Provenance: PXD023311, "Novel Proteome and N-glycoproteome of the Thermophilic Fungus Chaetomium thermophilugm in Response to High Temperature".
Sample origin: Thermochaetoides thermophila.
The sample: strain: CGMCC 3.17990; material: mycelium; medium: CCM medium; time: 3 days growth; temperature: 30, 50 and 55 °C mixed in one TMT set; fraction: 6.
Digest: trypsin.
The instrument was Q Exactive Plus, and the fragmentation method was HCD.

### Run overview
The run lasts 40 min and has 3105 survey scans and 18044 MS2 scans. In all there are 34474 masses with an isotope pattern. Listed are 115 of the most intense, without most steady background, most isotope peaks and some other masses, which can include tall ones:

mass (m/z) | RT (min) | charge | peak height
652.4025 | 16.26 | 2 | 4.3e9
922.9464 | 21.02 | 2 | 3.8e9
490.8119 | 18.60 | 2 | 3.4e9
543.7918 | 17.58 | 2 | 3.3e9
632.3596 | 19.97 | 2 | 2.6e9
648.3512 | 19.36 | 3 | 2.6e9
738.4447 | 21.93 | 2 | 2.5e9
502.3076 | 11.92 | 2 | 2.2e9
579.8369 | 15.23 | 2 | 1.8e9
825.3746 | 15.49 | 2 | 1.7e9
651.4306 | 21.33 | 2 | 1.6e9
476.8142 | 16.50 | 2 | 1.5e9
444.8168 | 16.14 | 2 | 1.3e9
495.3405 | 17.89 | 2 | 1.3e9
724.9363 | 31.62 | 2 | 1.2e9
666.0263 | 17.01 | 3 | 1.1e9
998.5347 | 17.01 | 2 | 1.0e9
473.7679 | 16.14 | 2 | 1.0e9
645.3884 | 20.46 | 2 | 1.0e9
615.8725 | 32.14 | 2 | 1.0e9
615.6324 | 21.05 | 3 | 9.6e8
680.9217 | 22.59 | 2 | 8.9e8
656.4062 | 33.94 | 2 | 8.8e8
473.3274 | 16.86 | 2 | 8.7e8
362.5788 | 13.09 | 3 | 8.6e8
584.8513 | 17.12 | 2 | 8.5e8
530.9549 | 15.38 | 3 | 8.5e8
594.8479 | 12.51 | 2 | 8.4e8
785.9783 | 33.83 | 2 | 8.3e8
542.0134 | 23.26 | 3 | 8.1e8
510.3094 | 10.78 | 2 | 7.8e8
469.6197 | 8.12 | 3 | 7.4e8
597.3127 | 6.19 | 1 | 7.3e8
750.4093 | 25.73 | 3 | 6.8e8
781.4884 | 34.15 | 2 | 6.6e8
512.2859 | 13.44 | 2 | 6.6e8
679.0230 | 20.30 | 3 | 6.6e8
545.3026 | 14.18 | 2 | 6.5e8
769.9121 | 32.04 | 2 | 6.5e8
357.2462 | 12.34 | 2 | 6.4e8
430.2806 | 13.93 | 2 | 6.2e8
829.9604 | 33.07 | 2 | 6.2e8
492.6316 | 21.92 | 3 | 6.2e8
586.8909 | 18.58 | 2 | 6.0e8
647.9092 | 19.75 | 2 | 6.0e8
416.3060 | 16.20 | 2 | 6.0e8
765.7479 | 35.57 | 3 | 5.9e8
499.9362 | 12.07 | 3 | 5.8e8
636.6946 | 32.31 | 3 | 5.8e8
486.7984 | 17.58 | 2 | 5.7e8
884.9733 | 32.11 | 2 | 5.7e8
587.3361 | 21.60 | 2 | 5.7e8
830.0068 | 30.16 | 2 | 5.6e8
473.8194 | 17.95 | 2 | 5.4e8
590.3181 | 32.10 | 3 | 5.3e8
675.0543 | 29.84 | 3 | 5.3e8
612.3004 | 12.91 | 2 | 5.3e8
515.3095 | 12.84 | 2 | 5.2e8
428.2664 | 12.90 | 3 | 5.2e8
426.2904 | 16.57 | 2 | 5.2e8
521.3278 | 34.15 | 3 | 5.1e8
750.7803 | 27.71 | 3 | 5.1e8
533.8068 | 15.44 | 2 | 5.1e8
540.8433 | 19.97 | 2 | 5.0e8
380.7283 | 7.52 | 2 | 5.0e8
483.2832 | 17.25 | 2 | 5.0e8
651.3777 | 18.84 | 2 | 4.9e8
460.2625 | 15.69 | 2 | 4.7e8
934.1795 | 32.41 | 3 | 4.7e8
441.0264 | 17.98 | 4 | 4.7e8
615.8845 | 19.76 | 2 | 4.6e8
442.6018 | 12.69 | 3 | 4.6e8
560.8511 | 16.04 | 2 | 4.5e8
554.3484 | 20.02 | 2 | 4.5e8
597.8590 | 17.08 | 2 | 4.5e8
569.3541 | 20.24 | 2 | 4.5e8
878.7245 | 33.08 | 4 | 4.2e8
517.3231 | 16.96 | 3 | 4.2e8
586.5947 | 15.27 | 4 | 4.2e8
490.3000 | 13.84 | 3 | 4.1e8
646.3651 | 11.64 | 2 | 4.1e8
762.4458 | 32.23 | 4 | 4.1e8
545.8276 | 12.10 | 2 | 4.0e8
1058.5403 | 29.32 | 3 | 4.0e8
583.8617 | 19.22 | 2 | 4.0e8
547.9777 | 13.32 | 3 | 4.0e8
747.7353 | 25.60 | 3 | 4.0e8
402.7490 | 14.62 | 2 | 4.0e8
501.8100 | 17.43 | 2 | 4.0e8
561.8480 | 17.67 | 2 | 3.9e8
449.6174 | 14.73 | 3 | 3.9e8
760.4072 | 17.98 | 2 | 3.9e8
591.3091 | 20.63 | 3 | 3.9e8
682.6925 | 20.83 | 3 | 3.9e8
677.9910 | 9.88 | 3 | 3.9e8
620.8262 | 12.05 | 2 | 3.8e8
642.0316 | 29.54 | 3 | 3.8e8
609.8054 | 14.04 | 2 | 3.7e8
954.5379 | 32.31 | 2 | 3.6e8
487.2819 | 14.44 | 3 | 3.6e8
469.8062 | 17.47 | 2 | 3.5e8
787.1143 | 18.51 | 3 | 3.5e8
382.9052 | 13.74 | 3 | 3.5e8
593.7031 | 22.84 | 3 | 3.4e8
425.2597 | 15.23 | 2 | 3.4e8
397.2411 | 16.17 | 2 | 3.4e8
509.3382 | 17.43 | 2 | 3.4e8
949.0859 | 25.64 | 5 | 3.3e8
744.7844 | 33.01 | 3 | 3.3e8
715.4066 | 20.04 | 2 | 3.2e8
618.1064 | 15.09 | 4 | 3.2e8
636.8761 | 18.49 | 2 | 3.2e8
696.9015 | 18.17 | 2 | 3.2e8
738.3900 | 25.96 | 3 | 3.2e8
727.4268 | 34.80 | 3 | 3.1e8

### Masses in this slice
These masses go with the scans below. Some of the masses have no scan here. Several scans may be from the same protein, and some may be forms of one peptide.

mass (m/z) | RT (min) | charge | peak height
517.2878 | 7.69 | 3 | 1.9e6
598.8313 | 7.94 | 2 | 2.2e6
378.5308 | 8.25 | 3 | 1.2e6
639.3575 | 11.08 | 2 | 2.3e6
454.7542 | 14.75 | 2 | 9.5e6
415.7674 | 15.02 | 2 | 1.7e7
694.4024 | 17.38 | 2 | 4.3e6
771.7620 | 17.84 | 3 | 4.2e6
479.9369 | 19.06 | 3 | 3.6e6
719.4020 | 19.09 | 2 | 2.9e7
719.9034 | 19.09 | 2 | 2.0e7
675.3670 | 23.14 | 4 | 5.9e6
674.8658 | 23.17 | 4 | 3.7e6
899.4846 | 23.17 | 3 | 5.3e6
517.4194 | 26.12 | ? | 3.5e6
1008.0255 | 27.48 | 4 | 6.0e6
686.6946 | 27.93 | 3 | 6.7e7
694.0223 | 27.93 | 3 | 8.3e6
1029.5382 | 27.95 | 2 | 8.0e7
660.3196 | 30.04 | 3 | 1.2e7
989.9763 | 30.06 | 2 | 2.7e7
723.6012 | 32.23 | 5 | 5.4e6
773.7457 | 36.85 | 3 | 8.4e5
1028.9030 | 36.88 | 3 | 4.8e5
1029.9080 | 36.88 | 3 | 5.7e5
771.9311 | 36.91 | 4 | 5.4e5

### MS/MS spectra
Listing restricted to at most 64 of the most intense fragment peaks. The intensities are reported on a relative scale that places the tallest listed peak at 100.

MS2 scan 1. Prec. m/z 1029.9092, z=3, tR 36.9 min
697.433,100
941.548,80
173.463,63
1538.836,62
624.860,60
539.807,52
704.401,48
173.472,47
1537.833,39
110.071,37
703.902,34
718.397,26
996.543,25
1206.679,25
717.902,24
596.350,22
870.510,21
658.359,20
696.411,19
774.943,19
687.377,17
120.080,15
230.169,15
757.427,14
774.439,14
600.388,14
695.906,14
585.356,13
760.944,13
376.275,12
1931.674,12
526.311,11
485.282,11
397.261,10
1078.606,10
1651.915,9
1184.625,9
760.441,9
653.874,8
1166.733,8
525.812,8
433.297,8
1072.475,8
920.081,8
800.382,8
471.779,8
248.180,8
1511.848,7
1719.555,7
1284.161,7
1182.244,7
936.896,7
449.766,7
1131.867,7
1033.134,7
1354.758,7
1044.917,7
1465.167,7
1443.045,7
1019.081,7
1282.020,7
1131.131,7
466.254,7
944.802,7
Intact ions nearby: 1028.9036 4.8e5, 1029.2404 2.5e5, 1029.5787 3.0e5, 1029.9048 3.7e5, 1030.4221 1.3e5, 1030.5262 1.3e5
Assignments: {"110.071": "H immonium", "120.080": "F immonium", "230.169": "intact tag", "539.807": "b8++", "596.350": "b9++", "624.860": "b10++", "658.359": "b4+", "697.433": "y6+", "717.902": "b11++", "718.397": "b11++ isotope", "757.427": "b5+", "774.439": "b12++", "774.943": "b12++ isotope", "870.510": "b6+", "941.548": "b7+", "996.543": "y9+", "1078.606": "b8+", "1206.679": "y11+", "1537.833": "y14+", "1538.836": "y14+ isotope"}
Putative IDs:
1. [TMT6plex]-DLAEVLAHIGWIPSFPLPSDPALIQR isolated at M+3 | almost certain, 99%
Protein: AB hydrolase-1 domain-containing protein (CTHT_0018080, G0S2Q4, Chaetomium thermophilum)

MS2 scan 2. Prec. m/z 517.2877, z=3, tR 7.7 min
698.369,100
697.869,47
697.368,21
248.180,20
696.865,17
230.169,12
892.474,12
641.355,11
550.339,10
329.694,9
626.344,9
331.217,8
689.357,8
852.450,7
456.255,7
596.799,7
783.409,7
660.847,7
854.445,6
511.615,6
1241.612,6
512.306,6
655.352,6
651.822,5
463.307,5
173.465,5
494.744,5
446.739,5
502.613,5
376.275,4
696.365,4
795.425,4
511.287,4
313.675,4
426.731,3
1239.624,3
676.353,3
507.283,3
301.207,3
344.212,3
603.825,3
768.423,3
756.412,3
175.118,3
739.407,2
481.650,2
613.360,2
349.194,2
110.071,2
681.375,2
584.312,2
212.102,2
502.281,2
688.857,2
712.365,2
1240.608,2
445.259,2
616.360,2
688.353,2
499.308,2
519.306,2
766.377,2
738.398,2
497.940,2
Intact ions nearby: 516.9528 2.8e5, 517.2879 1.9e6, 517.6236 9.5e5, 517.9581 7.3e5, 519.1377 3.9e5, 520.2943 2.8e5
Assignments: {"212.102": "internal PGG", "230.169": "intact tag", "329.694": "b4++", "344.212": "b1+", "376.275": "y1+", "426.731": "b7-NH3++", "445.259": "b2+", "446.739": "y7++", "463.307": "y2+", "502.281": "b3+", "511.287": "prec-H2O+++", "511.615": "prec-NH3+++", "550.339": "y3+", "603.825": "y10++", "641.355": "b4-NH3+", "681.375": "y4+", "738.398": "y5+", "795.425": "y6+", "852.450": "b7-NH3+", "892.474": "y7+"}
Putative IDs:
1. [TMT6plex]-NTGRPGGMSSK[TMT6plex] | almost certain, 99%
Protein: Probable lysosomal cobalamin transporter (CTHT_0058570, G0SCW1, Chaetomium thermophilum)
Probably co-isolated: [TMT6plex]-APNNAAQAQPPSR/3 at m/z 517.61, with y1+ 175.118, y4+ 456.255, y5+ 584.312, b4+ 626.344, y6+ 655.352, b6+ 768.423, y7+ 783.409, y8+ 854.445

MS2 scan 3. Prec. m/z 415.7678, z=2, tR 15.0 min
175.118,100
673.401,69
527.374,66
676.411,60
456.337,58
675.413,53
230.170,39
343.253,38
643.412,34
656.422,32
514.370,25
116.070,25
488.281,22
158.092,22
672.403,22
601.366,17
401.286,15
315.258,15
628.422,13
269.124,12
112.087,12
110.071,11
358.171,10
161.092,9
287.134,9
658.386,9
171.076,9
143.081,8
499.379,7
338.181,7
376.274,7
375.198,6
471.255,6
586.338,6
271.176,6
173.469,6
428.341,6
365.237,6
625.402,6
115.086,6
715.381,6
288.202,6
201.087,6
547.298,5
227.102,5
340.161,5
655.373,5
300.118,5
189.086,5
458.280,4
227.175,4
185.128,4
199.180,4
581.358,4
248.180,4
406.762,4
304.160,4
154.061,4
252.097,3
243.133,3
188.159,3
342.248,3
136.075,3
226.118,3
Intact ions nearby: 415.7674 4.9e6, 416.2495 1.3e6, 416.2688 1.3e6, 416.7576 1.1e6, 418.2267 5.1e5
Assignments: -
Putative IDs: unknown

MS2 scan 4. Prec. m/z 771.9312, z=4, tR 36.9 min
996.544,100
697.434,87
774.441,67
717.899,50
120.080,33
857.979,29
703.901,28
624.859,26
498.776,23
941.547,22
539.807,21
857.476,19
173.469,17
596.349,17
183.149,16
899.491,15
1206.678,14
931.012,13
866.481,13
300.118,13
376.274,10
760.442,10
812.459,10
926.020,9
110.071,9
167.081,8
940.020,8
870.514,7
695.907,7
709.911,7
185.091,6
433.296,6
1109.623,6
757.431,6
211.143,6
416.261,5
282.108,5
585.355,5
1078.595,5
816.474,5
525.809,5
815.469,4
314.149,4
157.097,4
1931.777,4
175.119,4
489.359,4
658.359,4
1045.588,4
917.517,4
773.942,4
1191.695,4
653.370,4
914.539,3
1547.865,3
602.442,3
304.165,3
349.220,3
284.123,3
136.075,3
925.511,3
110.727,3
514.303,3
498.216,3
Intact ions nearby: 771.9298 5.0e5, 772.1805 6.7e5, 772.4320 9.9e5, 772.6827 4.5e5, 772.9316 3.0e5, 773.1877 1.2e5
Assignments: {"110.071": "H immonium", "120.080": "F immonium", "157.097": "internal PS-CO", "167.081": "internal PS-H2O", "175.119": "y1+", "183.149": "internal IP-CO", "185.091": "internal PS", "211.143": "internal IP", "282.108": "internal PSD-H2O", "284.123": "internal DPA", "300.118": "internal PSD", "349.220": "y6++", "416.261": "y3+", "498.776": "y9++", "539.807": "b8++", "596.349": "b9++", "624.859": "b10++", "658.359": "b4+", "697.434": "y6+", "717.899": "b11++", "757.431": "b5+", "774.441": "b12++", "812.459": "y7+", "857.476": "b14-H2O++", "857.979": "b14-H2O++ isotope", "866.481": "b14++", "870.514": "b6+", "899.491": "y8+", "931.012": "b15-H2O++", "940.020": "b15++", "941.547": "b7+", "996.544": "y9+", "1109.623": "y10+", "1191.695": "b9+", "1206.678": "y11+", "1547.865": "b12+"}
Putative IDs:
1. [TMT6plex]-DLAEVLAHIGWIPSFPLPSDPALIQR | almost certain, 99%
Protein: AB hydrolase-1 domain-containing protein (CTHT_0018080, G0S2Q4, Chaetomium thermophilum)

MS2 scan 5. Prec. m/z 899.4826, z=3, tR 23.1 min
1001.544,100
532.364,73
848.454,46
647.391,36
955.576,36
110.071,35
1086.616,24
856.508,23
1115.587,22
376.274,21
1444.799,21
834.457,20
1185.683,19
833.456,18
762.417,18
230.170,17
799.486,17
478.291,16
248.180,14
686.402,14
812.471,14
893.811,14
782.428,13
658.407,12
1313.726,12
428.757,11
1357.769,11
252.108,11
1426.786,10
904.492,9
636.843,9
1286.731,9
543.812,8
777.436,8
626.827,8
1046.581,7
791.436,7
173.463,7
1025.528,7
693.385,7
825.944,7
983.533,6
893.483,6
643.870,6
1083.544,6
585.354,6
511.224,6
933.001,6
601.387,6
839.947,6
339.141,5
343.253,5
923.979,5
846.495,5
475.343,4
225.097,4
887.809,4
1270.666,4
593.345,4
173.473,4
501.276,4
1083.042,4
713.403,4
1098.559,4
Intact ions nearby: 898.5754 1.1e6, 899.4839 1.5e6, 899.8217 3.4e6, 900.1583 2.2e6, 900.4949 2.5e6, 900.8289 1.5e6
Assignments: {"110.071": "H immonium", "225.097": "internal SH", "230.170": "intact tag", "252.108": "internal HN", "339.141": "internal SHN", "343.253": "b1+", "376.274": "y1+", "475.343": "y2+", "501.276": "y8++", "532.364": "y3+", "585.354": "b4+", "626.827": "y10++", "647.391": "y4+", "658.407": "a5+", "686.402": "b5+", "762.417": "y5+", "782.428": "b14-H2O++", "791.436": "b14++", "799.486": "b6+", "833.456": "y6+", "839.947": "b15-NH3++", "848.454": "b15++", "856.508": "b7+", "893.483": "prec-H2O+++", "893.811": "prec-NH3+++", "904.492": "y7+", "923.979": "b17-NH3++", "955.576": "b8+", "983.533": "y8-H2O+", "1001.544": "y8+", "1025.528": "b19++", "1083.042": "b20++", "1083.544": "b20++ isotope", "1086.616": "b9+", "1098.559": "y9-NH3+", "1115.587": "y9+", "1185.683": "b10+", "1286.731": "b11+", "1357.769": "b12+", "1426.786": "b13-H2O+", "1444.799": "b13+"}
Putative IDs:
1. [TMT6plex]-LGGQTIGVMVTASHNPAADN[Deamidated]GVK[TMT6plex] | almost certain, 99%
Protein: Phosphoacetylglucosamine mutase (CTHT_0052760, G0SDR9, Chaetomium thermophilum)

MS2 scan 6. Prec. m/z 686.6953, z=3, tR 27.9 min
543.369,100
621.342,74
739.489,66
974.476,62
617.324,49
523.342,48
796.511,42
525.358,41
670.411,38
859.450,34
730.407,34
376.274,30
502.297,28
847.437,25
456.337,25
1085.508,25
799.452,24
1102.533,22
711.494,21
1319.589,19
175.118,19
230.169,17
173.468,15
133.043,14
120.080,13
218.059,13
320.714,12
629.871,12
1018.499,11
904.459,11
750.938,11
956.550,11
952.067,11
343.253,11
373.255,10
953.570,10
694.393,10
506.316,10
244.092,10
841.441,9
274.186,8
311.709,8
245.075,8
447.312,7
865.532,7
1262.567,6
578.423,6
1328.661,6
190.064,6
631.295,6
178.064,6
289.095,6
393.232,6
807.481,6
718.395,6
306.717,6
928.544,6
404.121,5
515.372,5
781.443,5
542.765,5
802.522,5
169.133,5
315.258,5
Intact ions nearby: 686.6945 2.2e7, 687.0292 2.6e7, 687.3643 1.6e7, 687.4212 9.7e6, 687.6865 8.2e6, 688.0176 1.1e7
Assignments: {"133.043": "C(cam) immonium", "175.118": "y1+", "190.064": "internal GC[Carbamidomethyl]-CO", "218.059": "internal GC[Carbamidomethyl]", "230.169": "intact tag", "244.092": "internal QD", "245.075": "internal DE", "274.186": "y2+", "289.095": "internal C[Carbamidomethyl]Q", "315.258": "a1+", "343.253": "b1+", "373.255": "y3+", "404.121": "internal C[Carbamidomethyl]QD", "456.337": "b2+", "502.297": "y4+", "515.372": "a3+", "525.358": "b3-H2O+", "542.765": "y9-H2O++", "543.369": "b3+", "617.324": "y5+", "711.494": "a5+", "730.407": "y6+", "739.489": "b5+", "796.511": "b6+", "841.441": "y7-H2O+", "859.450": "y7+", "928.544": "a7+", "956.550": "b7+", "974.476": "y8+", "1085.508": "y9-NH3+", "1102.533": "y9+", "1262.567": "y10+", "1319.589": "y11+", "1328.661": "b10+"}
Putative IDs:
1. [TMT6plex]-LLSPVGC[Carbamidomethyl]QDEIDEVVR | almost certain, 99%
Protein: Phosphoacetylglucosamine mutase (CTHT_0052760, G0SDR9, Chaetomium thermophilum)

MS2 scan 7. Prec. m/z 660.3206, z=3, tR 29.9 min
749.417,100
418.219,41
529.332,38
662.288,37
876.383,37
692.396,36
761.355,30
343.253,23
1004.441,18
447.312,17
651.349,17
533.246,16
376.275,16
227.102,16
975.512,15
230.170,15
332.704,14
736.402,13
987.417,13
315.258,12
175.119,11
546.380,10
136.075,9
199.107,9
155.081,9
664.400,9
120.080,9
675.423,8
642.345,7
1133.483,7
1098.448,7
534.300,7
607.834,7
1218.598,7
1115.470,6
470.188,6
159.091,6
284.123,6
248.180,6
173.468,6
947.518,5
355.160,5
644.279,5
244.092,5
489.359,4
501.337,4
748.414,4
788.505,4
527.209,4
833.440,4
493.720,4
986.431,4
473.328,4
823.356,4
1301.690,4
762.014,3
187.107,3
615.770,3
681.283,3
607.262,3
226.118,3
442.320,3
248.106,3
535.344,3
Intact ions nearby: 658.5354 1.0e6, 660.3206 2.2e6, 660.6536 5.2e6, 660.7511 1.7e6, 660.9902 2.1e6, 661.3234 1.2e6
Assignments: {"136.075": "Y immonium", "155.081": "internal GP", "159.091": "W immonium", "175.119": "y1+", "199.107": "internal PE-CO", "227.102": "internal PE", "230.170": "intact tag", "244.092": "internal QD", "284.123": "internal GPE", "315.258": "a1+", "343.253": "b1+", "355.160": "internal PEQ", "418.219": "y3+", "470.188": "internal PEQD", "493.720": "y8-H2O++", "501.337": "a2+", "529.332": "b2+", "533.246": "y4+", "607.262": "y10-NH3++", "615.770": "y10++", "644.279": "y11++", "662.288": "y5+", "664.400": "a3+", "692.396": "b3+", "749.417": "b4+", "761.355": "y6+", "876.383": "y7+", "947.518": "a6+", "975.512": "b6+", "986.431": "y8-H2O+", "987.417": "y8-NH3+", "1004.441": "y8+", "1115.470": "y9-H2O+", "1133.483": "y9+", "1218.598": "b8+"}
Putative IDs:
1. [TMT6plex]-IWYGPEQDVEDGWR | almost certain, 99%
Protein: Uncharacterized protein (CTHT_0064040, G0SEK2, Chaetomium thermophilum)

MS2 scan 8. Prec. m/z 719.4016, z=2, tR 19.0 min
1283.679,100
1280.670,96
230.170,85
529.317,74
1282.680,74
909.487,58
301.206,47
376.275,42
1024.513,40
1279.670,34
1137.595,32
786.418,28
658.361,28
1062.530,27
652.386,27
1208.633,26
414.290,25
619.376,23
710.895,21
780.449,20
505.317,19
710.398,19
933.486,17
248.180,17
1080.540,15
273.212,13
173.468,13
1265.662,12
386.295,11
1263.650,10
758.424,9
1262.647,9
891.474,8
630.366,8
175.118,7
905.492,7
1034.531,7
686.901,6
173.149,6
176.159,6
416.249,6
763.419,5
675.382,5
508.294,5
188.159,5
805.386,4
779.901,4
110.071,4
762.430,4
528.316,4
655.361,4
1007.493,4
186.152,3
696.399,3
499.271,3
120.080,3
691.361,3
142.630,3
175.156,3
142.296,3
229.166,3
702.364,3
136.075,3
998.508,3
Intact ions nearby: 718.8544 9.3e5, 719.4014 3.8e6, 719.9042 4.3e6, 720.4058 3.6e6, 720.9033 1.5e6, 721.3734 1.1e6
Assignments: {"120.080": "F immonium", "230.170": "intact tag", "273.212": "a1+", "301.206": "b1+", "376.275": "y1+", "386.295": "a2+", "414.290": "b2+", "505.317": "y2+", "529.317": "b3+", "630.366": "a4+", "652.386": "y3+", "658.361": "b4+", "710.398": "prec-H2O++", "710.895": "prec-NH3++", "758.424": "a5+", "762.430": "y4-H2O+", "763.419": "y4-NH3+", "780.449": "y4+", "786.418": "b5+", "891.474": "y5-H2O+", "905.492": "a6+", "909.487": "y5+", "933.486": "b6+", "1007.493": "y6-NH3+", "1024.513": "y6+", "1034.531": "a7+", "1062.530": "b7+", "1137.595": "y7+"}
Putative IDs:
1. [TMT6plex]-AIDEQFEK[TMT6plex] | almost certain, 99%
Protein: Peroxisomal membrane protein PEX14 (CTHT_0043690, G0S8W7, Chaetomium thermophilum)

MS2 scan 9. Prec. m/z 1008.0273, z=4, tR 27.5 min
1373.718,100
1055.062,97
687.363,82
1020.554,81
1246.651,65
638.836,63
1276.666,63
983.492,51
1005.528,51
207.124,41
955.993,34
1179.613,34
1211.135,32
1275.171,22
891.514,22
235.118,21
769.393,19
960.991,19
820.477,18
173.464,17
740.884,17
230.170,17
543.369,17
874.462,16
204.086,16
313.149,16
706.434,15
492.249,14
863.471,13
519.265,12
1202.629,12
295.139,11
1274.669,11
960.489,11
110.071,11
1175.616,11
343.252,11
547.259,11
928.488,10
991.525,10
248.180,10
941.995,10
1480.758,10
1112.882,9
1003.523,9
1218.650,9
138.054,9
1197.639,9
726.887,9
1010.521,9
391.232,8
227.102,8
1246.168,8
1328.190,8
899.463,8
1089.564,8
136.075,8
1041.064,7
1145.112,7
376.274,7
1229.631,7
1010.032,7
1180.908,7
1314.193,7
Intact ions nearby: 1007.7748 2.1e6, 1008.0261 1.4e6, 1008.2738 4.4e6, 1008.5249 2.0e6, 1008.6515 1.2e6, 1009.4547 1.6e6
Assignments: {"110.071": "H immonium", "136.075": "Y immonium", "207.124": "internal PH-CO", "227.102": "internal EP", "230.170": "intact tag", "235.118": "internal PH", "295.139": "internal PTN-H2O", "313.149": "internal PTN", "343.252": "b1+", "391.232": "internal PPPV", "492.249": "y9++", "543.369": "b3+", "547.259": "internal PTNPH", "638.836": "y12++", "687.363": "y13++", "706.434": "b4+", "740.884": "b11++", "769.393": "b12++", "820.477": "b5+", "874.462": "b14++", "891.514": "b6+", "955.993": "b15++", "960.489": "y18++", "960.991": "y18++ isotope", "983.492": "y9+", "1003.523": "y28+++", "1005.528": "b16++", "1010.032": "y19++", "1020.554": "b7+", "1055.062": "b17++", "1145.112": "b19-H2O++", "1179.613": "y11+", "1197.639": "y22++", "1202.629": "b20-NH3++", "1211.135": "b20++", "1218.650": "a9+", "1229.631": "b9-NH3+", "1246.168": "y23++", "1246.651": "b9+", "1274.669": "y24++", "1275.171": "y24++ isotope", "1276.666": "y12+", "1328.190": "b22++", "1373.718": "y13+", "1480.758": "b11+"}
Putative IDs:
1. [TMT6plex]-ISLYNAEPEPHGPLYVVPTNPHPPPVPGYYGLSAR isolated at M+1 | almost certain, 99%
Protein: Uncharacterized protein (CTHT_0064040, G0SEK2, Chaetomium thermophilum)

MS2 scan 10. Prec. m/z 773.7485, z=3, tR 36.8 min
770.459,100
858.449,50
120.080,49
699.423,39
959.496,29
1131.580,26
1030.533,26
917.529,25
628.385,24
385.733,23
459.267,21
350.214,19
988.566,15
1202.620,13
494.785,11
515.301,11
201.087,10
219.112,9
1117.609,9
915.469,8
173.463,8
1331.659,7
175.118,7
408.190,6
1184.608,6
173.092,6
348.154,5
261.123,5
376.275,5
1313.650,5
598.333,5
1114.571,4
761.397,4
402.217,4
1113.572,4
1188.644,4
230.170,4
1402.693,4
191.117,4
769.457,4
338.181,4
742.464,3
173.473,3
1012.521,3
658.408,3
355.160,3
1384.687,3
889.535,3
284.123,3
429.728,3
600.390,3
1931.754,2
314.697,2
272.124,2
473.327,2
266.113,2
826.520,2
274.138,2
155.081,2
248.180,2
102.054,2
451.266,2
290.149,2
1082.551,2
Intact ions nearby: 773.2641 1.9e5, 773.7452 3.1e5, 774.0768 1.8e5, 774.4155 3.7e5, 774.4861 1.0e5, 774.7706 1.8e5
Assignments: {"102.054": "E immonium", "120.080": "F immonium", "155.081": "internal AT-H2O", "173.092": "internal AT", "175.118": "y1+", "191.117": "internal AF-CO", "201.087": "internal AE", "219.112": "internal AF", "230.170": "intact tag", "261.123": "internal PY", "272.124": "internal AEA", "274.138": "internal TAT", "290.149": "internal AAF", "338.181": "y2+", "348.154": "internal FAE", "402.217": "b2+", "408.190": "internal PYF", "429.728": "y6++", "451.266": "y3+", "515.301": "b3+", "598.333": "y4+", "600.390": "a4+", "628.385": "b4+", "699.423": "b5+", "742.464": "a6+", "761.397": "y5+", "770.459": "b6+", "858.449": "y6+", "889.535": "a7+", "917.529": "b7+", "959.496": "y7+", "988.566": "b8+", "1012.521": "y8-H2O+", "1030.533": "y8+", "1113.572": "y9-H2O+", "1114.571": "y9-H2O+ isotope", "1117.609": "b9+", "1131.580": "y9+", "1184.608": "y10-H2O+", "1188.644": "b10+", "1202.620": "y10+", "1313.650": "y11-H2O+", "1331.659": "y11+", "1384.687": "y12-H2O+", "1402.693": "y12+"}
Putative IDs:
1. [TMT6plex]-GDLIAAFAEATATPYFIYR | highly likely, 90%
Protein: 4-hydroxy-3-methoxy-5-polyprenylbenzoate decarboxylase (COQ4, G0S1C7, Chaetomium thermophilum)

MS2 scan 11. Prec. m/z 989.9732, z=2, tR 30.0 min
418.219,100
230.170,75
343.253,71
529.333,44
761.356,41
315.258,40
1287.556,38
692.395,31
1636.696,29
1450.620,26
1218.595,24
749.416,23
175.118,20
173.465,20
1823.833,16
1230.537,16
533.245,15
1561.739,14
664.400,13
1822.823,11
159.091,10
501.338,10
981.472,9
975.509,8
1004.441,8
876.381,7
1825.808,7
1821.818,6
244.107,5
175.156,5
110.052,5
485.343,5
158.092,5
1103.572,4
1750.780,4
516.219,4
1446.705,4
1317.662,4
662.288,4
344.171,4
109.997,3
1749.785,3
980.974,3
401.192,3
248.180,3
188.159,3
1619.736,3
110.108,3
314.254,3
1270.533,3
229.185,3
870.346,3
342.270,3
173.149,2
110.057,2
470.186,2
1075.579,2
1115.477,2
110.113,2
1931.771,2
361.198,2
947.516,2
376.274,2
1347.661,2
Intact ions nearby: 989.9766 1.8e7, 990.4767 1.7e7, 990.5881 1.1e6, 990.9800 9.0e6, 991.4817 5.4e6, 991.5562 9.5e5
The same neutral mass as scan 7, at another charge and at about the same time. Shared peaks include scan 7's b8+, y1+, y3+, y4+, y5+, y6+, y7+ and y8+.
Assignments: {"158.092": "y1-NH3+", "159.091": "W immonium", "175.118": "y1+", "230.170": "intact tag", "244.107": "internal GW", "315.258": "a1+", "343.253": "b1+", "344.171": "y2-NH3+", "361.198": "y2+", "401.192": "y3-NH3+", "418.219": "y3+", "470.186": "internal PEQD", "501.338": "a2+", "516.219": "y4-NH3+", "529.333": "b2+", "533.245": "y4+", "662.288": "y5+", "664.400": "a3+", "692.395": "b3+", "749.416": "b4+", "761.356": "y6+", "876.381": "y7+", "947.516": "a6+", "975.509": "b6+", "980.974": "prec-H2O++", "981.472": "prec-NH3++", "1004.441": "y8+", "1075.579": "a7+", "1103.572": "b7+", "1115.477": "y9-H2O+", "1218.595": "b8+", "1230.537": "y10+", "1270.533": "y11-NH3+", "1287.556": "y11+", "1317.662": "b9+", "1446.705": "b10+", "1450.620": "y12+", "1561.739": "b11+", "1636.696": "y13+"}
Putative IDs:
1. [TMT6plex]-IWYGPEQDVEDGWR | almost certain, 99%
Protein: Uncharacterized protein (CTHT_0064040, G0SEK2, Chaetomium thermophilum)

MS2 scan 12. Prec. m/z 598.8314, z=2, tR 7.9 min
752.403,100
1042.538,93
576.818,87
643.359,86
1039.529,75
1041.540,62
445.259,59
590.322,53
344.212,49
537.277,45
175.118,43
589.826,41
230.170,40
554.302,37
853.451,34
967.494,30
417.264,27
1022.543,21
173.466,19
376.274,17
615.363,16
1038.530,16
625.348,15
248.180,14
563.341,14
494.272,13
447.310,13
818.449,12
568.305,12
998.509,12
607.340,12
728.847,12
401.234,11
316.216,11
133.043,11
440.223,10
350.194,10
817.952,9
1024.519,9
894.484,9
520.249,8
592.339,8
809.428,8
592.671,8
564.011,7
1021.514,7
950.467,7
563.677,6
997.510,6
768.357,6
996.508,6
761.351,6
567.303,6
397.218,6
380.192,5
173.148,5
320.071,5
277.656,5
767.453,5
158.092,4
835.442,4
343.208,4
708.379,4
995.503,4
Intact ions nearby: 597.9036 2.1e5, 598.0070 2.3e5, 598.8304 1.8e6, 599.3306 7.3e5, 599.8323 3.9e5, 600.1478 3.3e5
Assignments: {"158.092": "y1-NH3+", "175.118": "y1+", "230.170": "intact tag", "277.656": "y5++", "316.216": "a1+", "344.212": "b1+", "380.192": "internal PPGQ", "417.264": "a2+", "440.223": "y4-NH3+", "445.259": "b2+", "537.277": "y5-NH3+", "554.302": "y5+", "589.826": "prec-H2O++", "590.322": "prec-NH3++", "615.363": "a4+", "625.348": "b4-H2O+", "643.359": "b4+", "752.403": "y7+", "835.442": "y8-H2O+", "853.451": "y8+", "894.484": "b7+", "1022.543": "b8+"}
Putative IDs:
1. [TMT6plex]-NTPTPPGQR | almost certain, 98%
Protein: GTPase-activating protein (GAP)-like protein (CTHT_0073150, G0SHS0, Chaetomium thermophilum)

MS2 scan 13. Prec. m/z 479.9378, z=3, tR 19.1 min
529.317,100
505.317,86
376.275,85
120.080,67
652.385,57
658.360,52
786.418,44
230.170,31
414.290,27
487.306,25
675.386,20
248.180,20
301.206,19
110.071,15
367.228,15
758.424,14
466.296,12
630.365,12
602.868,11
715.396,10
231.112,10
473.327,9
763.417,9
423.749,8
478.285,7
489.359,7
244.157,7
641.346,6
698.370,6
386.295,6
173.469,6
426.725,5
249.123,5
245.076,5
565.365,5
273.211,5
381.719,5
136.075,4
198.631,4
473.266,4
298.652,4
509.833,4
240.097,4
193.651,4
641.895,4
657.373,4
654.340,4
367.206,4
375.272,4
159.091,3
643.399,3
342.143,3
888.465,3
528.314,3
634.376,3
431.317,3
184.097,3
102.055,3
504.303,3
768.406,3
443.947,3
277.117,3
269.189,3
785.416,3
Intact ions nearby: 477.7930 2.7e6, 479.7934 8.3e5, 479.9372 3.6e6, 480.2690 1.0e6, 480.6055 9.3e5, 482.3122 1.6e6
Same neutral mass as scan 8, in a different charge state and at about the same time. Shared peaks include that scan's b1+, b2+, b3+, b4+, b5+, y1+, y2+ and y3+.
Assignments: {"102.055": "E immonium", "120.080": "F immonium", "230.170": "intact tag", "244.157": "y2-H2O++", "245.076": "internal DE", "249.123": "internal FE-CO", "273.211": "a1+", "277.117": "internal FE", "301.206": "b1+", "376.275": "y1+", "381.719": "y4-H2O++", "386.295": "a2+", "414.290": "b2+", "487.306": "y2-H2O+", "505.317": "y2+", "529.317": "b3+", "630.365": "a4+", "634.376": "y3-H2O+", "652.385": "y3+", "658.360": "b4+", "758.424": "a5+", "763.417": "y4-NH3+", "768.406": "b5-H2O+", "786.418": "b5+"}
Putative IDs:
1. [TMT6plex]-AIDEQFEK[TMT6plex] | almost certain, 99%
Protein: Peroxisomal membrane protein PEX14 (CTHT_0043690, G0S8W7, Chaetomium thermophilum)

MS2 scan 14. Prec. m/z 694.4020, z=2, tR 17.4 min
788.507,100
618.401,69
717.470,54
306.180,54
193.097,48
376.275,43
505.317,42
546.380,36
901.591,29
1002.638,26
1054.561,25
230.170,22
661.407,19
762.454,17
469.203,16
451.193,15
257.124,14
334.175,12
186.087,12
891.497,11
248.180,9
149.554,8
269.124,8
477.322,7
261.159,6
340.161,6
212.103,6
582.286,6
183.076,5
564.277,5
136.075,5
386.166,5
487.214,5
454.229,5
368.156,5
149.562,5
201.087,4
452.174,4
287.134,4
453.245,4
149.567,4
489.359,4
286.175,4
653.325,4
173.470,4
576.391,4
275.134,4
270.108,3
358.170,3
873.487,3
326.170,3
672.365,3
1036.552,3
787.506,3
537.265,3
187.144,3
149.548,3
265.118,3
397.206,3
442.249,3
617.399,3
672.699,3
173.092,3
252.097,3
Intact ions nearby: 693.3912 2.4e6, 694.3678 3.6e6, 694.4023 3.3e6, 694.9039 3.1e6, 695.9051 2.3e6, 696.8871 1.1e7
Assignments: {"173.092": "a2+", "183.076": "b2-H2O+", "186.087": "internal GQ", "201.087": "b2+", "230.170": "intact tag", "257.124": "internal AGQ", "269.124": "internal GQT-H2O", "286.175": "internal TIA", "287.134": "internal GQT", "358.170": "a4+", "368.156": "b4-H2O+", "376.275": "y1+", "386.166": "b4+", "469.203": "b5-H2O+", "487.214": "b5+", "505.317": "y2+", "582.286": "b6-H2O+", "618.401": "y3+", "653.325": "b7-H2O+", "717.470": "y4+", "788.507": "y5+", "901.591": "y6+", "1002.638": "y7+"}
Putative IDs:
1. EAGQTIAVIEK[TMT6plex] | almost certain, 99%
Protein: Triosephosphate isomerase (CTHT_0025650, G0S613, Chaetomium thermophilum)

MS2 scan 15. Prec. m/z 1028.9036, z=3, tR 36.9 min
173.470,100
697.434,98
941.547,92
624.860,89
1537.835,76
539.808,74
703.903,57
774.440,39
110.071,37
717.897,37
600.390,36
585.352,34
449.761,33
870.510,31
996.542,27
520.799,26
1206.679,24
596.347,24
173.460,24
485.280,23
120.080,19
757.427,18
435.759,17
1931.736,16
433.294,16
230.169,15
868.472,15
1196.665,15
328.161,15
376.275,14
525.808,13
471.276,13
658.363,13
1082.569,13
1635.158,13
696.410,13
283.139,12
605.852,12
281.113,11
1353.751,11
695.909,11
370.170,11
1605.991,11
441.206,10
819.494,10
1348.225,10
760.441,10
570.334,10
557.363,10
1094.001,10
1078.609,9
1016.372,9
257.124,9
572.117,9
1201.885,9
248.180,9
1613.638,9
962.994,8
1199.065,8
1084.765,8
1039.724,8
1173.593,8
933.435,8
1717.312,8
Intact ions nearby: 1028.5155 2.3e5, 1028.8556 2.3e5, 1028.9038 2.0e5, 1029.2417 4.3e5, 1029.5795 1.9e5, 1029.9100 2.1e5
Same neutral mass as scan 4, in a different charge state and at about the same time. Recurring here: scan 4's b8++, b9++, b10++, b11++, b12++, y6+, y9+ and y11+.
Assignments: {"110.071": "H immonium", "120.080": "F immonium", "230.169": "intact tag", "539.808": "b8++", "596.347": "b9++", "624.860": "b10++", "658.363": "b4+", "697.434": "y6+", "717.897": "b11++", "757.427": "b5+", "774.440": "b12++", "870.510": "b6+", "941.547": "b7+", "996.542": "y9+", "1078.609": "b8+", "1206.679": "y11+", "1353.751": "y12+", "1537.835": "y14+"}
Putative IDs:
1. [TMT6plex]-DLAEVLAHIGWIPSFPLPSDPALIQR | almost certain, 99%
Protein: AB hydrolase-1 domain-containing protein (CTHT_0018080, G0S2Q4, Chaetomium thermophilum)
Probably co-isolated: [TMT6plex]-GGGALPGEVDLEQDWSYNFAAMLGK[TMT6plex]/3 at m/z 1028.52, with y1+ 376.275, y2+ 433.294, b5+ 585.352, y6+ 819.494, b8+ 868.472, b10+ 1082.569

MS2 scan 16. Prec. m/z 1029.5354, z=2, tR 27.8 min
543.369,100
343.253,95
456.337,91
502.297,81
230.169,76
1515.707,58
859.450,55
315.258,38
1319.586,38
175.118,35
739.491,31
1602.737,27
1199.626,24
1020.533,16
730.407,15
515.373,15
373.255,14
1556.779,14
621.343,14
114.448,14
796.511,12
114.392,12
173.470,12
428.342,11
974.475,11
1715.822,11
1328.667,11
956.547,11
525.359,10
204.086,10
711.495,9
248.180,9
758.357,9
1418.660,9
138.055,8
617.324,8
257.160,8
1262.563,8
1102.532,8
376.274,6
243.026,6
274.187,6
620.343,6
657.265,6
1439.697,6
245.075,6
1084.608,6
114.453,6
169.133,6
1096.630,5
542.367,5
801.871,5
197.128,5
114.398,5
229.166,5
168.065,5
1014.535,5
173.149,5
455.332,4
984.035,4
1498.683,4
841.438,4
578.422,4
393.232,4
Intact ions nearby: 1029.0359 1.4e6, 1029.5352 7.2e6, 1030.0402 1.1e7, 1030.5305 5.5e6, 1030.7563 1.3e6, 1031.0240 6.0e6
Same neutral mass as scan 6, at another charge and at about the same time. Recurring here: scan 6's y4+, y5+, y6+, y7+, y8+, y9+, y10+ and y11+.
Assignments: {"169.133": "internal PV-CO", "175.118": "y1+", "197.128": "internal PV", "230.169": "intact tag", "245.075": "internal DE", "257.160": "y2-NH3+", "274.187": "y2+", "315.258": "a1+", "343.253": "b1+", "373.255": "y3+", "428.342": "a2+", "456.337": "b2+", "502.297": "y4+", "515.373": "a3+", "525.359": "b3-H2O+", "543.369": "b3+", "617.324": "y5+", "657.265": "internal PVGC[Carbamidomethyl]QD", "711.495": "a5+", "730.407": "y6+", "739.491": "b5+", "758.357": "y13++", "796.511": "b6+", "801.871": "y14++", "841.438": "y7-H2O+", "859.450": "y7+", "956.547": "b7+", "974.475": "y8+", "1020.533": "prec-H2O++", "1084.608": "b8+", "1102.532": "y9+", "1199.626": "b9+", "1262.563": "y10+", "1319.586": "y11+", "1328.667": "b10+", "1418.660": "y12+", "1498.683": "y13-NH3+", "1515.707": "y13+", "1556.779": "b12+", "1602.737": "y14+", "1715.822": "y15+"}
Putative IDs:
1. [TMT6plex]-LLSPVGC[Carbamidomethyl]QDEIDEVVR | almost certain, 99%
Protein: Phosphoacetylglucosamine mutase (CTHT_0052760, G0SDR9, Chaetomium thermophilum)

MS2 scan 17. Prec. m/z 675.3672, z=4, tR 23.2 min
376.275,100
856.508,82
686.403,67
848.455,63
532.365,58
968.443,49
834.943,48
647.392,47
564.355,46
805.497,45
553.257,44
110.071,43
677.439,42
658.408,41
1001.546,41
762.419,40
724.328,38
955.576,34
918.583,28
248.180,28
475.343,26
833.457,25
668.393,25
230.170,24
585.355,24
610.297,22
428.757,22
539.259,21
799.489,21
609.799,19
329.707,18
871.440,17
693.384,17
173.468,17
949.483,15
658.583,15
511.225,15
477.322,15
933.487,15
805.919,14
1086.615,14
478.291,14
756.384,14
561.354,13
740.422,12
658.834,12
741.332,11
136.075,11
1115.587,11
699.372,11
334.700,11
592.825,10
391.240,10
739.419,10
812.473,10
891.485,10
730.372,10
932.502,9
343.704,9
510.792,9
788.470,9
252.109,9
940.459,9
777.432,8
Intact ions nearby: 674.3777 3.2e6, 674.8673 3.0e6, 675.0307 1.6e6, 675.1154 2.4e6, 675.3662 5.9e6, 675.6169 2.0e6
Assignments: {"110.071": "H immonium", "230.170": "intact tag", "252.109": "internal HN", "376.275": "y1+", "475.343": "y2+", "532.365": "y3+", "585.355": "b4+", "647.392": "y4+", "658.408": "a5+", "668.393": "b5-H2O+", "686.403": "b5+", "756.384": "y13++", "762.419": "y5+", "799.489": "b6+", "805.919": "y14++", "833.457": "y6+", "848.455": "b15++", "856.508": "b7+", "871.440": "y15++", "932.502": "b17++", "949.483": "y17++", "955.576": "b8+", "1001.546": "y8+", "1086.615": "b9+", "1115.587": "y9+"}
Putative IDs:
1. [TMT6plex]-LGGQTIGVMVTASHNPAADN[Deamidated]GVK[TMT6plex] isolated at M+2 | highly likely, 90%
Protein: Phosphoacetylglucosamine mutase (CTHT_0052760, G0SDR9, Chaetomium thermophilum)

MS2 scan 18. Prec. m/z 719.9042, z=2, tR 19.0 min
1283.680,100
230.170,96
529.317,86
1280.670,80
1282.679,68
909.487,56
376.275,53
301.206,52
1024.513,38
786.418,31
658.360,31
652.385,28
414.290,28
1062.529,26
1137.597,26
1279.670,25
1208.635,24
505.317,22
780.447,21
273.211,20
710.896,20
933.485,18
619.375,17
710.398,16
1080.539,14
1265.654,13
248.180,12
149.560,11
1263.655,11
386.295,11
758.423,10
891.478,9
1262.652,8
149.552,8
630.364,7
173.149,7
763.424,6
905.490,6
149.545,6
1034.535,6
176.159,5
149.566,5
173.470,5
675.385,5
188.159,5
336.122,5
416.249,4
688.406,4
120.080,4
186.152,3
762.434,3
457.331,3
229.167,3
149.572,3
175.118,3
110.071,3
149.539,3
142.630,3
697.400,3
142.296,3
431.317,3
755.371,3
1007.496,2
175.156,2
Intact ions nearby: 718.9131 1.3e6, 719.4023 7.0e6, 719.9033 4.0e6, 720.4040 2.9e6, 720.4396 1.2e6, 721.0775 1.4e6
Assignments: {"120.080": "F immonium", "230.170": "intact tag", "273.211": "a1+", "301.206": "b1+", "376.275": "y1+", "386.295": "a2+", "414.290": "b2+", "505.317": "y2+", "529.317": "b3+", "630.364": "a4+", "652.385": "y3+", "658.360": "b4+", "710.398": "prec-H2O++", "710.896": "prec-H2O++ isotope", "758.423": "a5+", "762.434": "y4-H2O+", "763.424": "y4-NH3+", "780.447": "y4+", "786.418": "b5+", "891.478": "y5-H2O+", "905.490": "a6+", "909.487": "y5+", "933.485": "b6+", "1024.513": "y6+", "1034.535": "a7+", "1062.529": "b7+", "1137.597": "y7+"}
Putative IDs:
1. [TMT6plex]-AIDEQFEK[TMT6plex] isolated at M+1 | almost certain, 99%
Protein: Peroxisomal membrane protein PEX14 (CTHT_0043690, G0S8W7, Chaetomium thermophilum)

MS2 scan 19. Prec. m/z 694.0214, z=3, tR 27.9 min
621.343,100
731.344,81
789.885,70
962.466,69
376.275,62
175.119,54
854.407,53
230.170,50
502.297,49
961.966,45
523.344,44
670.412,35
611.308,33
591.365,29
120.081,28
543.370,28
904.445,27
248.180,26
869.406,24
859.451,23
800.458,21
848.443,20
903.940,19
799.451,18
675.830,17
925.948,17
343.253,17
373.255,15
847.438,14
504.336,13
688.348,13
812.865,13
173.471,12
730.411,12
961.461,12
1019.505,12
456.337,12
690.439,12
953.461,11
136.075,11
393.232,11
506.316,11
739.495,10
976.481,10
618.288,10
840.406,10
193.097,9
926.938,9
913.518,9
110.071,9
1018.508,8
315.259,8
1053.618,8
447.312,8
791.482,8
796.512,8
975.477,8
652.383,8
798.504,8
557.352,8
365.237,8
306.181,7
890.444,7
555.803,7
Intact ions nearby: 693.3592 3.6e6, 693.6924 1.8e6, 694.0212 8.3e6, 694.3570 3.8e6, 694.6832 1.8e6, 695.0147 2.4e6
Relative to scan 6, this peptide measures about 21.98 Da heavier. Shared peaks include scan 6's b3+, b5+, b6+, y1+, y3+, y4+, y6+ and y7+.
Assignments: {"175.119": "y1+", "230.170": "intact tag", "315.259": "a1+", "343.253": "b1+", "373.255": "y3+", "456.337": "b2+", "502.297": "y4+", "543.370": "b3+", "688.348": "prec-NH3+++", "730.411": "y6+", "739.495": "b5+", "796.512": "b6+", "812.865": "y14++", "859.451": "y7+", "869.406": "y15++"}
Putative IDs:
1. [TMT6plex]-LLSPVGC[Carbamidomethyl]QDEIDEVVR + a sodium ion in place of a proton (+21.982 Da) (site open) | highly likely, 90%
Protein: Phosphoacetylglucosamine mutase (CTHT_0052760, G0SDR9, Chaetomium thermophilum)

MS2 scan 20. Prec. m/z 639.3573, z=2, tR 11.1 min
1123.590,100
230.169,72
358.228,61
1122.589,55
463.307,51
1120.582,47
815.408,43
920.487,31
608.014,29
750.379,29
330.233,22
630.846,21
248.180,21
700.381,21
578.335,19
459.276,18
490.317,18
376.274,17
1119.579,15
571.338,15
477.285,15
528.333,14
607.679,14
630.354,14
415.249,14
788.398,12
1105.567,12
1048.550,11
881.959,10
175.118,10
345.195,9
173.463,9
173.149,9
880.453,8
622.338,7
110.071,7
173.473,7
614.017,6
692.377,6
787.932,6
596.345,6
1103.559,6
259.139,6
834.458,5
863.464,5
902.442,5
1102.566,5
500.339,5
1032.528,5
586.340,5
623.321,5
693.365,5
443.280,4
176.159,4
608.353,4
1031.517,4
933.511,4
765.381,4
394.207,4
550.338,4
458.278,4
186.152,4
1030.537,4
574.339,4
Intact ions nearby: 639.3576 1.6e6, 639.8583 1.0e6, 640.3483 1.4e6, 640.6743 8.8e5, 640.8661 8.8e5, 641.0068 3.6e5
Assignments: {"230.169": "intact tag", "345.195": "b1+", "376.274": "y1+", "458.278": "b2+", "490.317": "y2+", "586.340": "b3+", "630.354": "prec-H2O++", "630.846": "prec-NH3++", "692.377": "y4+", "788.398": "b5+", "902.442": "b6+", "933.511": "y6+"}
Putative IDs:
1. [TMT6plex]-DLQSN[Deamidated]NK[TMT6plex] | about even, 45%
Protein: Peroxisomal membrane protein PEX14 (CTHT_0043690, G0S8W7, Chaetomium thermophilum), if the peptide is right

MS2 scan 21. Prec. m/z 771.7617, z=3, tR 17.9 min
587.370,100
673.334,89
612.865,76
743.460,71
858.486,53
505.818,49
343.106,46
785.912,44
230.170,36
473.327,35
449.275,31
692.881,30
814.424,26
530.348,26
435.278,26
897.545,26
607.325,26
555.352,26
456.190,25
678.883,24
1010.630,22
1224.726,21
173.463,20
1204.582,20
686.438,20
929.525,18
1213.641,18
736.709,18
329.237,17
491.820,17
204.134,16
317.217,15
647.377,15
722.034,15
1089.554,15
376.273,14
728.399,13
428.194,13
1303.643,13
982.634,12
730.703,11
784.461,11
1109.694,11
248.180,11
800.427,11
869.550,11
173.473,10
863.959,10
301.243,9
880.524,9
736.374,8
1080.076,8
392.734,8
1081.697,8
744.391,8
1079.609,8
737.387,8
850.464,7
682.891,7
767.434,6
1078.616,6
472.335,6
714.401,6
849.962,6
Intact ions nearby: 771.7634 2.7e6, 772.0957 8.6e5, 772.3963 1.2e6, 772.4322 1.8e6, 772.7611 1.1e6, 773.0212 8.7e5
Assignments: {"230.170": "intact tag", "376.273": "y1+", "392.734": "b5++", "449.275": "b6++", "473.327": "y2+", "505.818": "b7++", "530.348": "y3+", "555.352": "b8++", "587.370": "y4+", "612.865": "b9++", "686.438": "y5+", "692.881": "b10++", "728.399": "b11++", "743.460": "y6+", "767.434": "b5-NH3+", "784.461": "b5+", "785.912": "b12++", "814.424": "b13++", "858.486": "y7+", "863.959": "b14++", "869.550": "a6+", "880.524": "b6-NH3+", "897.545": "b6+", "929.525": "y8+", "982.634": "a7+", "1010.630": "b7+", "1081.697": "a8+", "1089.554": "y9+", "1109.694": "b8+", "1204.582": "y10+", "1224.726": "b9+", "1303.643": "y11+"}
Putative IDs:
1. [TMT6plex]-RVQGNLIVDC[Carbamidomethyl]AN[Deamidated]GVGGPK[TMT6plex] | almost certain, 98%
Protein: Phosphoacetylglucosamine mutase (CTHT_0052760, G0SDR9, Chaetomium thermophilum)

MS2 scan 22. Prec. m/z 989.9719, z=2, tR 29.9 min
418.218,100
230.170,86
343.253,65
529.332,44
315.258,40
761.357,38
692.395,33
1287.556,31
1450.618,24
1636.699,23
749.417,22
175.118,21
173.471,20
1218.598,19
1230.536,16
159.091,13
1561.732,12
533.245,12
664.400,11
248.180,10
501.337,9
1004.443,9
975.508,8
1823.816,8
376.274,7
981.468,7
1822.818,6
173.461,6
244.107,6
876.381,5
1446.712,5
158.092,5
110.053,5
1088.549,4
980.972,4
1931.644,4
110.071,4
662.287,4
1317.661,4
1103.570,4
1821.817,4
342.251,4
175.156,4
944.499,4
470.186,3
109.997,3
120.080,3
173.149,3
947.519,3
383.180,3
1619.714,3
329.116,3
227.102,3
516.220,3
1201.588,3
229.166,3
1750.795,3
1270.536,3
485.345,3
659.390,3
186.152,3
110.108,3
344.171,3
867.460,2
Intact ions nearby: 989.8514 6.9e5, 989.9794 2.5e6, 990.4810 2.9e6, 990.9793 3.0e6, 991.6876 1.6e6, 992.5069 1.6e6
Same precursor as scan 11 and at about the same time. The peaks in common include that scan's y5+, y6+, y7+, y8+, y10+, y11+, y12+ and y13+.
Assignments: {"158.092": "y1-NH3+", "159.091": "W immonium", "175.118": "y1+", "227.102": "internal PE", "230.170": "intact tag", "244.107": "internal GW", "315.258": "a1+", "343.253": "b1+", "344.171": "y2-NH3+", "418.218": "y3+", "470.186": "internal PEQD", "501.337": "a2+", "516.220": "y4-NH3+", "529.332": "b2+", "533.245": "y4+", "662.287": "y5+", "664.400": "a3+", "692.395": "b3+", "749.417": "b4+", "761.357": "y6+", "876.381": "y7+", "947.519": "a6+", "975.508": "b6+", "980.972": "prec-H2O++", "981.468": "prec-NH3++", "1004.443": "y8+", "1103.570": "b7+", "1218.598": "b8+", "1230.536": "y10+", "1270.536": "y11-NH3+", "1287.556": "y11+", "1317.661": "b9+", "1446.712": "b10+", "1450.618": "y12+", "1561.732": "b11+", "1636.699": "y13+"}
Putative IDs:
1. [TMT6plex]-IWYGPEQDVEDGWR | almost certain, 99%
Protein: Uncharacterized protein (CTHT_0064040, G0SEK2, Chaetomium thermophilum)

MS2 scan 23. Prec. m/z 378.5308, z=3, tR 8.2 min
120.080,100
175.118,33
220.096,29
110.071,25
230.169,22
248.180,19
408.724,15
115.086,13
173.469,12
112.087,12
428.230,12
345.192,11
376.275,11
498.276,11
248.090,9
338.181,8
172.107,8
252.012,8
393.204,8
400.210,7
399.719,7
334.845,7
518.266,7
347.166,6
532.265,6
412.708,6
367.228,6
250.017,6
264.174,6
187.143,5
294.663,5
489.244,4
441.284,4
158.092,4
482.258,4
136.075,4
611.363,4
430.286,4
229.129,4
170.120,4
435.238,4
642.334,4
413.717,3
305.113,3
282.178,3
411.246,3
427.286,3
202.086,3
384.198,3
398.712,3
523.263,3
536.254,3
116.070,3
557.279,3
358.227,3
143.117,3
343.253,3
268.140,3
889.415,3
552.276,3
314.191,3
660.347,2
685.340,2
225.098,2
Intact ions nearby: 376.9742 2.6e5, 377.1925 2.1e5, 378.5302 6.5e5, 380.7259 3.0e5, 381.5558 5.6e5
Assignments: -
Putative IDs: unknown

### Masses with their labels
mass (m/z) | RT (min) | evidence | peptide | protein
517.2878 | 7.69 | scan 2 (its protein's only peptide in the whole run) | [TMT6plex]-NTGRPGGMSSK[TMT6plex] | Probable lysosomal cobalamin transporter (G0SCW1) (rests on one peptide)
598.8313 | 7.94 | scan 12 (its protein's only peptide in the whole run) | [TMT6plex]-NTPTPPGQR | GTPase-activating protein (GAP)-like protein (G0SHS0) (rests on one peptide)
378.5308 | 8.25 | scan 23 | no label | -
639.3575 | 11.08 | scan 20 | [TMT6plex]-DLQSN[Deamidated]NK[TMT6plex] (only a guess) | Peroxisomal membrane protein PEX14 (G0S8W7), if the peptide is right
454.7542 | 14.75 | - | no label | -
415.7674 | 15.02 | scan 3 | no label | -
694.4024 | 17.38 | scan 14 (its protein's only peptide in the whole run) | EAGQTIAVIEK[TMT6plex] | Triosephosphate isomerase (G0S613) (rests on one peptide)
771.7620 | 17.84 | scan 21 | [TMT6plex]-RVQGNLIVDC[Carbamidomethyl]AN[Deamidated]GVGGPK[TMT6plex] | Phosphoacetylglucosamine mutase (G0SDR9)
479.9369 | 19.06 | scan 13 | [TMT6plex]-AIDEQFEK[TMT6plex] | Peroxisomal membrane protein PEX14 (G0S8W7)
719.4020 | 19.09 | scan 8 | [TMT6plex]-AIDEQFEK[TMT6plex] | Peroxisomal membrane protein PEX14 (G0S8W7)
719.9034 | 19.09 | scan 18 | [TMT6plex]-AIDEQFEK[TMT6plex] isolated at M+1 | Peroxisomal membrane protein PEX14 (G0S8W7)
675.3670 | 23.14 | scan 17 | [TMT6plex]-LGGQTIGVMVTASHNPAADN[Deamidated]GVK[TMT6plex] isolated at M+2 | Phosphoacetylglucosamine mutase (G0SDR9)
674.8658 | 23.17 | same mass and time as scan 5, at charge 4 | [TMT6plex]-LGGQTIGVMVTASHNPAADN[Deamidated]GVK[TMT6plex] | Phosphoacetylglucosamine mutase (G0SDR9)
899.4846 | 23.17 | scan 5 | [TMT6plex]-LGGQTIGVMVTASHNPAADN[Deamidated]GVK[TMT6plex] | Phosphoacetylglucosamine mutase (G0SDR9)
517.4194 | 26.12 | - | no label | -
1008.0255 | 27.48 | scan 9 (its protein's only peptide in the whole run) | [TMT6plex]-ISLYNAEPEPHGPLYVVPTNPHPPPVPGYYGLSAR isolated at M+1 | Uncharacterized protein (G0SEK2) (rests on one peptide)
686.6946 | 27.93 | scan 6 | [TMT6plex]-LLSPVGC[Carbamidomethyl]QDEIDEVVR | Phosphoacetylglucosamine mutase (G0SDR9)
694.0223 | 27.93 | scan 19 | [TMT6plex]-LLSPVGC[Carbamidomethyl]QDEIDEVVR with a sodium ion in place of a proton (+21.982 Da) (unlocalised) | Phosphoacetylglucosamine mutase (G0SDR9)
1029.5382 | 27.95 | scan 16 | [TMT6plex]-LLSPVGC[Carbamidomethyl]QDEIDEVVR | Phosphoacetylglucosamine mutase (G0SDR9)
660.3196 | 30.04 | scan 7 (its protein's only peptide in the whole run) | [TMT6plex]-IWYGPEQDVEDGWR | Uncharacterized protein (G0SEK2) (rests on one peptide)
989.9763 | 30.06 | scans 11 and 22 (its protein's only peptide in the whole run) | [TMT6plex]-IWYGPEQDVEDGWR | Uncharacterized protein (G0SEK2) (rests on one peptide)
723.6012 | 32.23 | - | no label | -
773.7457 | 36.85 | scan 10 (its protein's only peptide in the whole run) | [TMT6plex]-GDLIAAFAEATATPYFIYR | COQ4 (rests on one peptide)
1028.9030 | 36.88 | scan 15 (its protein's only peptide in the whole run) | [TMT6plex]-DLAEVLAHIGWIPSFPLPSDPALIQR | AB hydrolase-1 domain-containing protein (G0S2Q4) (rests on one peptide)
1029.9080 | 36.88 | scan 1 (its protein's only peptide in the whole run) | [TMT6plex]-DLAEVLAHIGWIPSFPLPSDPALIQR isolated at M+3 | AB hydrolase-1 domain-containing protein (G0S2Q4) (rests on one peptide)
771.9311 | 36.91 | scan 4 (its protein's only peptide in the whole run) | [TMT6plex]-DLAEVLAHIGWIPSFPLPSDPALIQR | AB hydrolase-1 domain-containing protein (G0S2Q4) (rests on one peptide)

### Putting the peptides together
- Scans 5, 6, 16, 17, 19 and 21: 3 peptides of Phosphoacetylglucosamine mutase (CTHT_0052760, G0SDR9, Chaetomium thermophilum). These scans cover residues 58-80, 209-226 and 483-498 of its 618 residues.
- Scans 7, 9, 11 and 22: 2 peptides of Uncharacterized protein (CTHT_0064040, G0SEK2, Chaetomium thermophilum). These scans cover residues 76-110 and 151-164 of its 223 residues.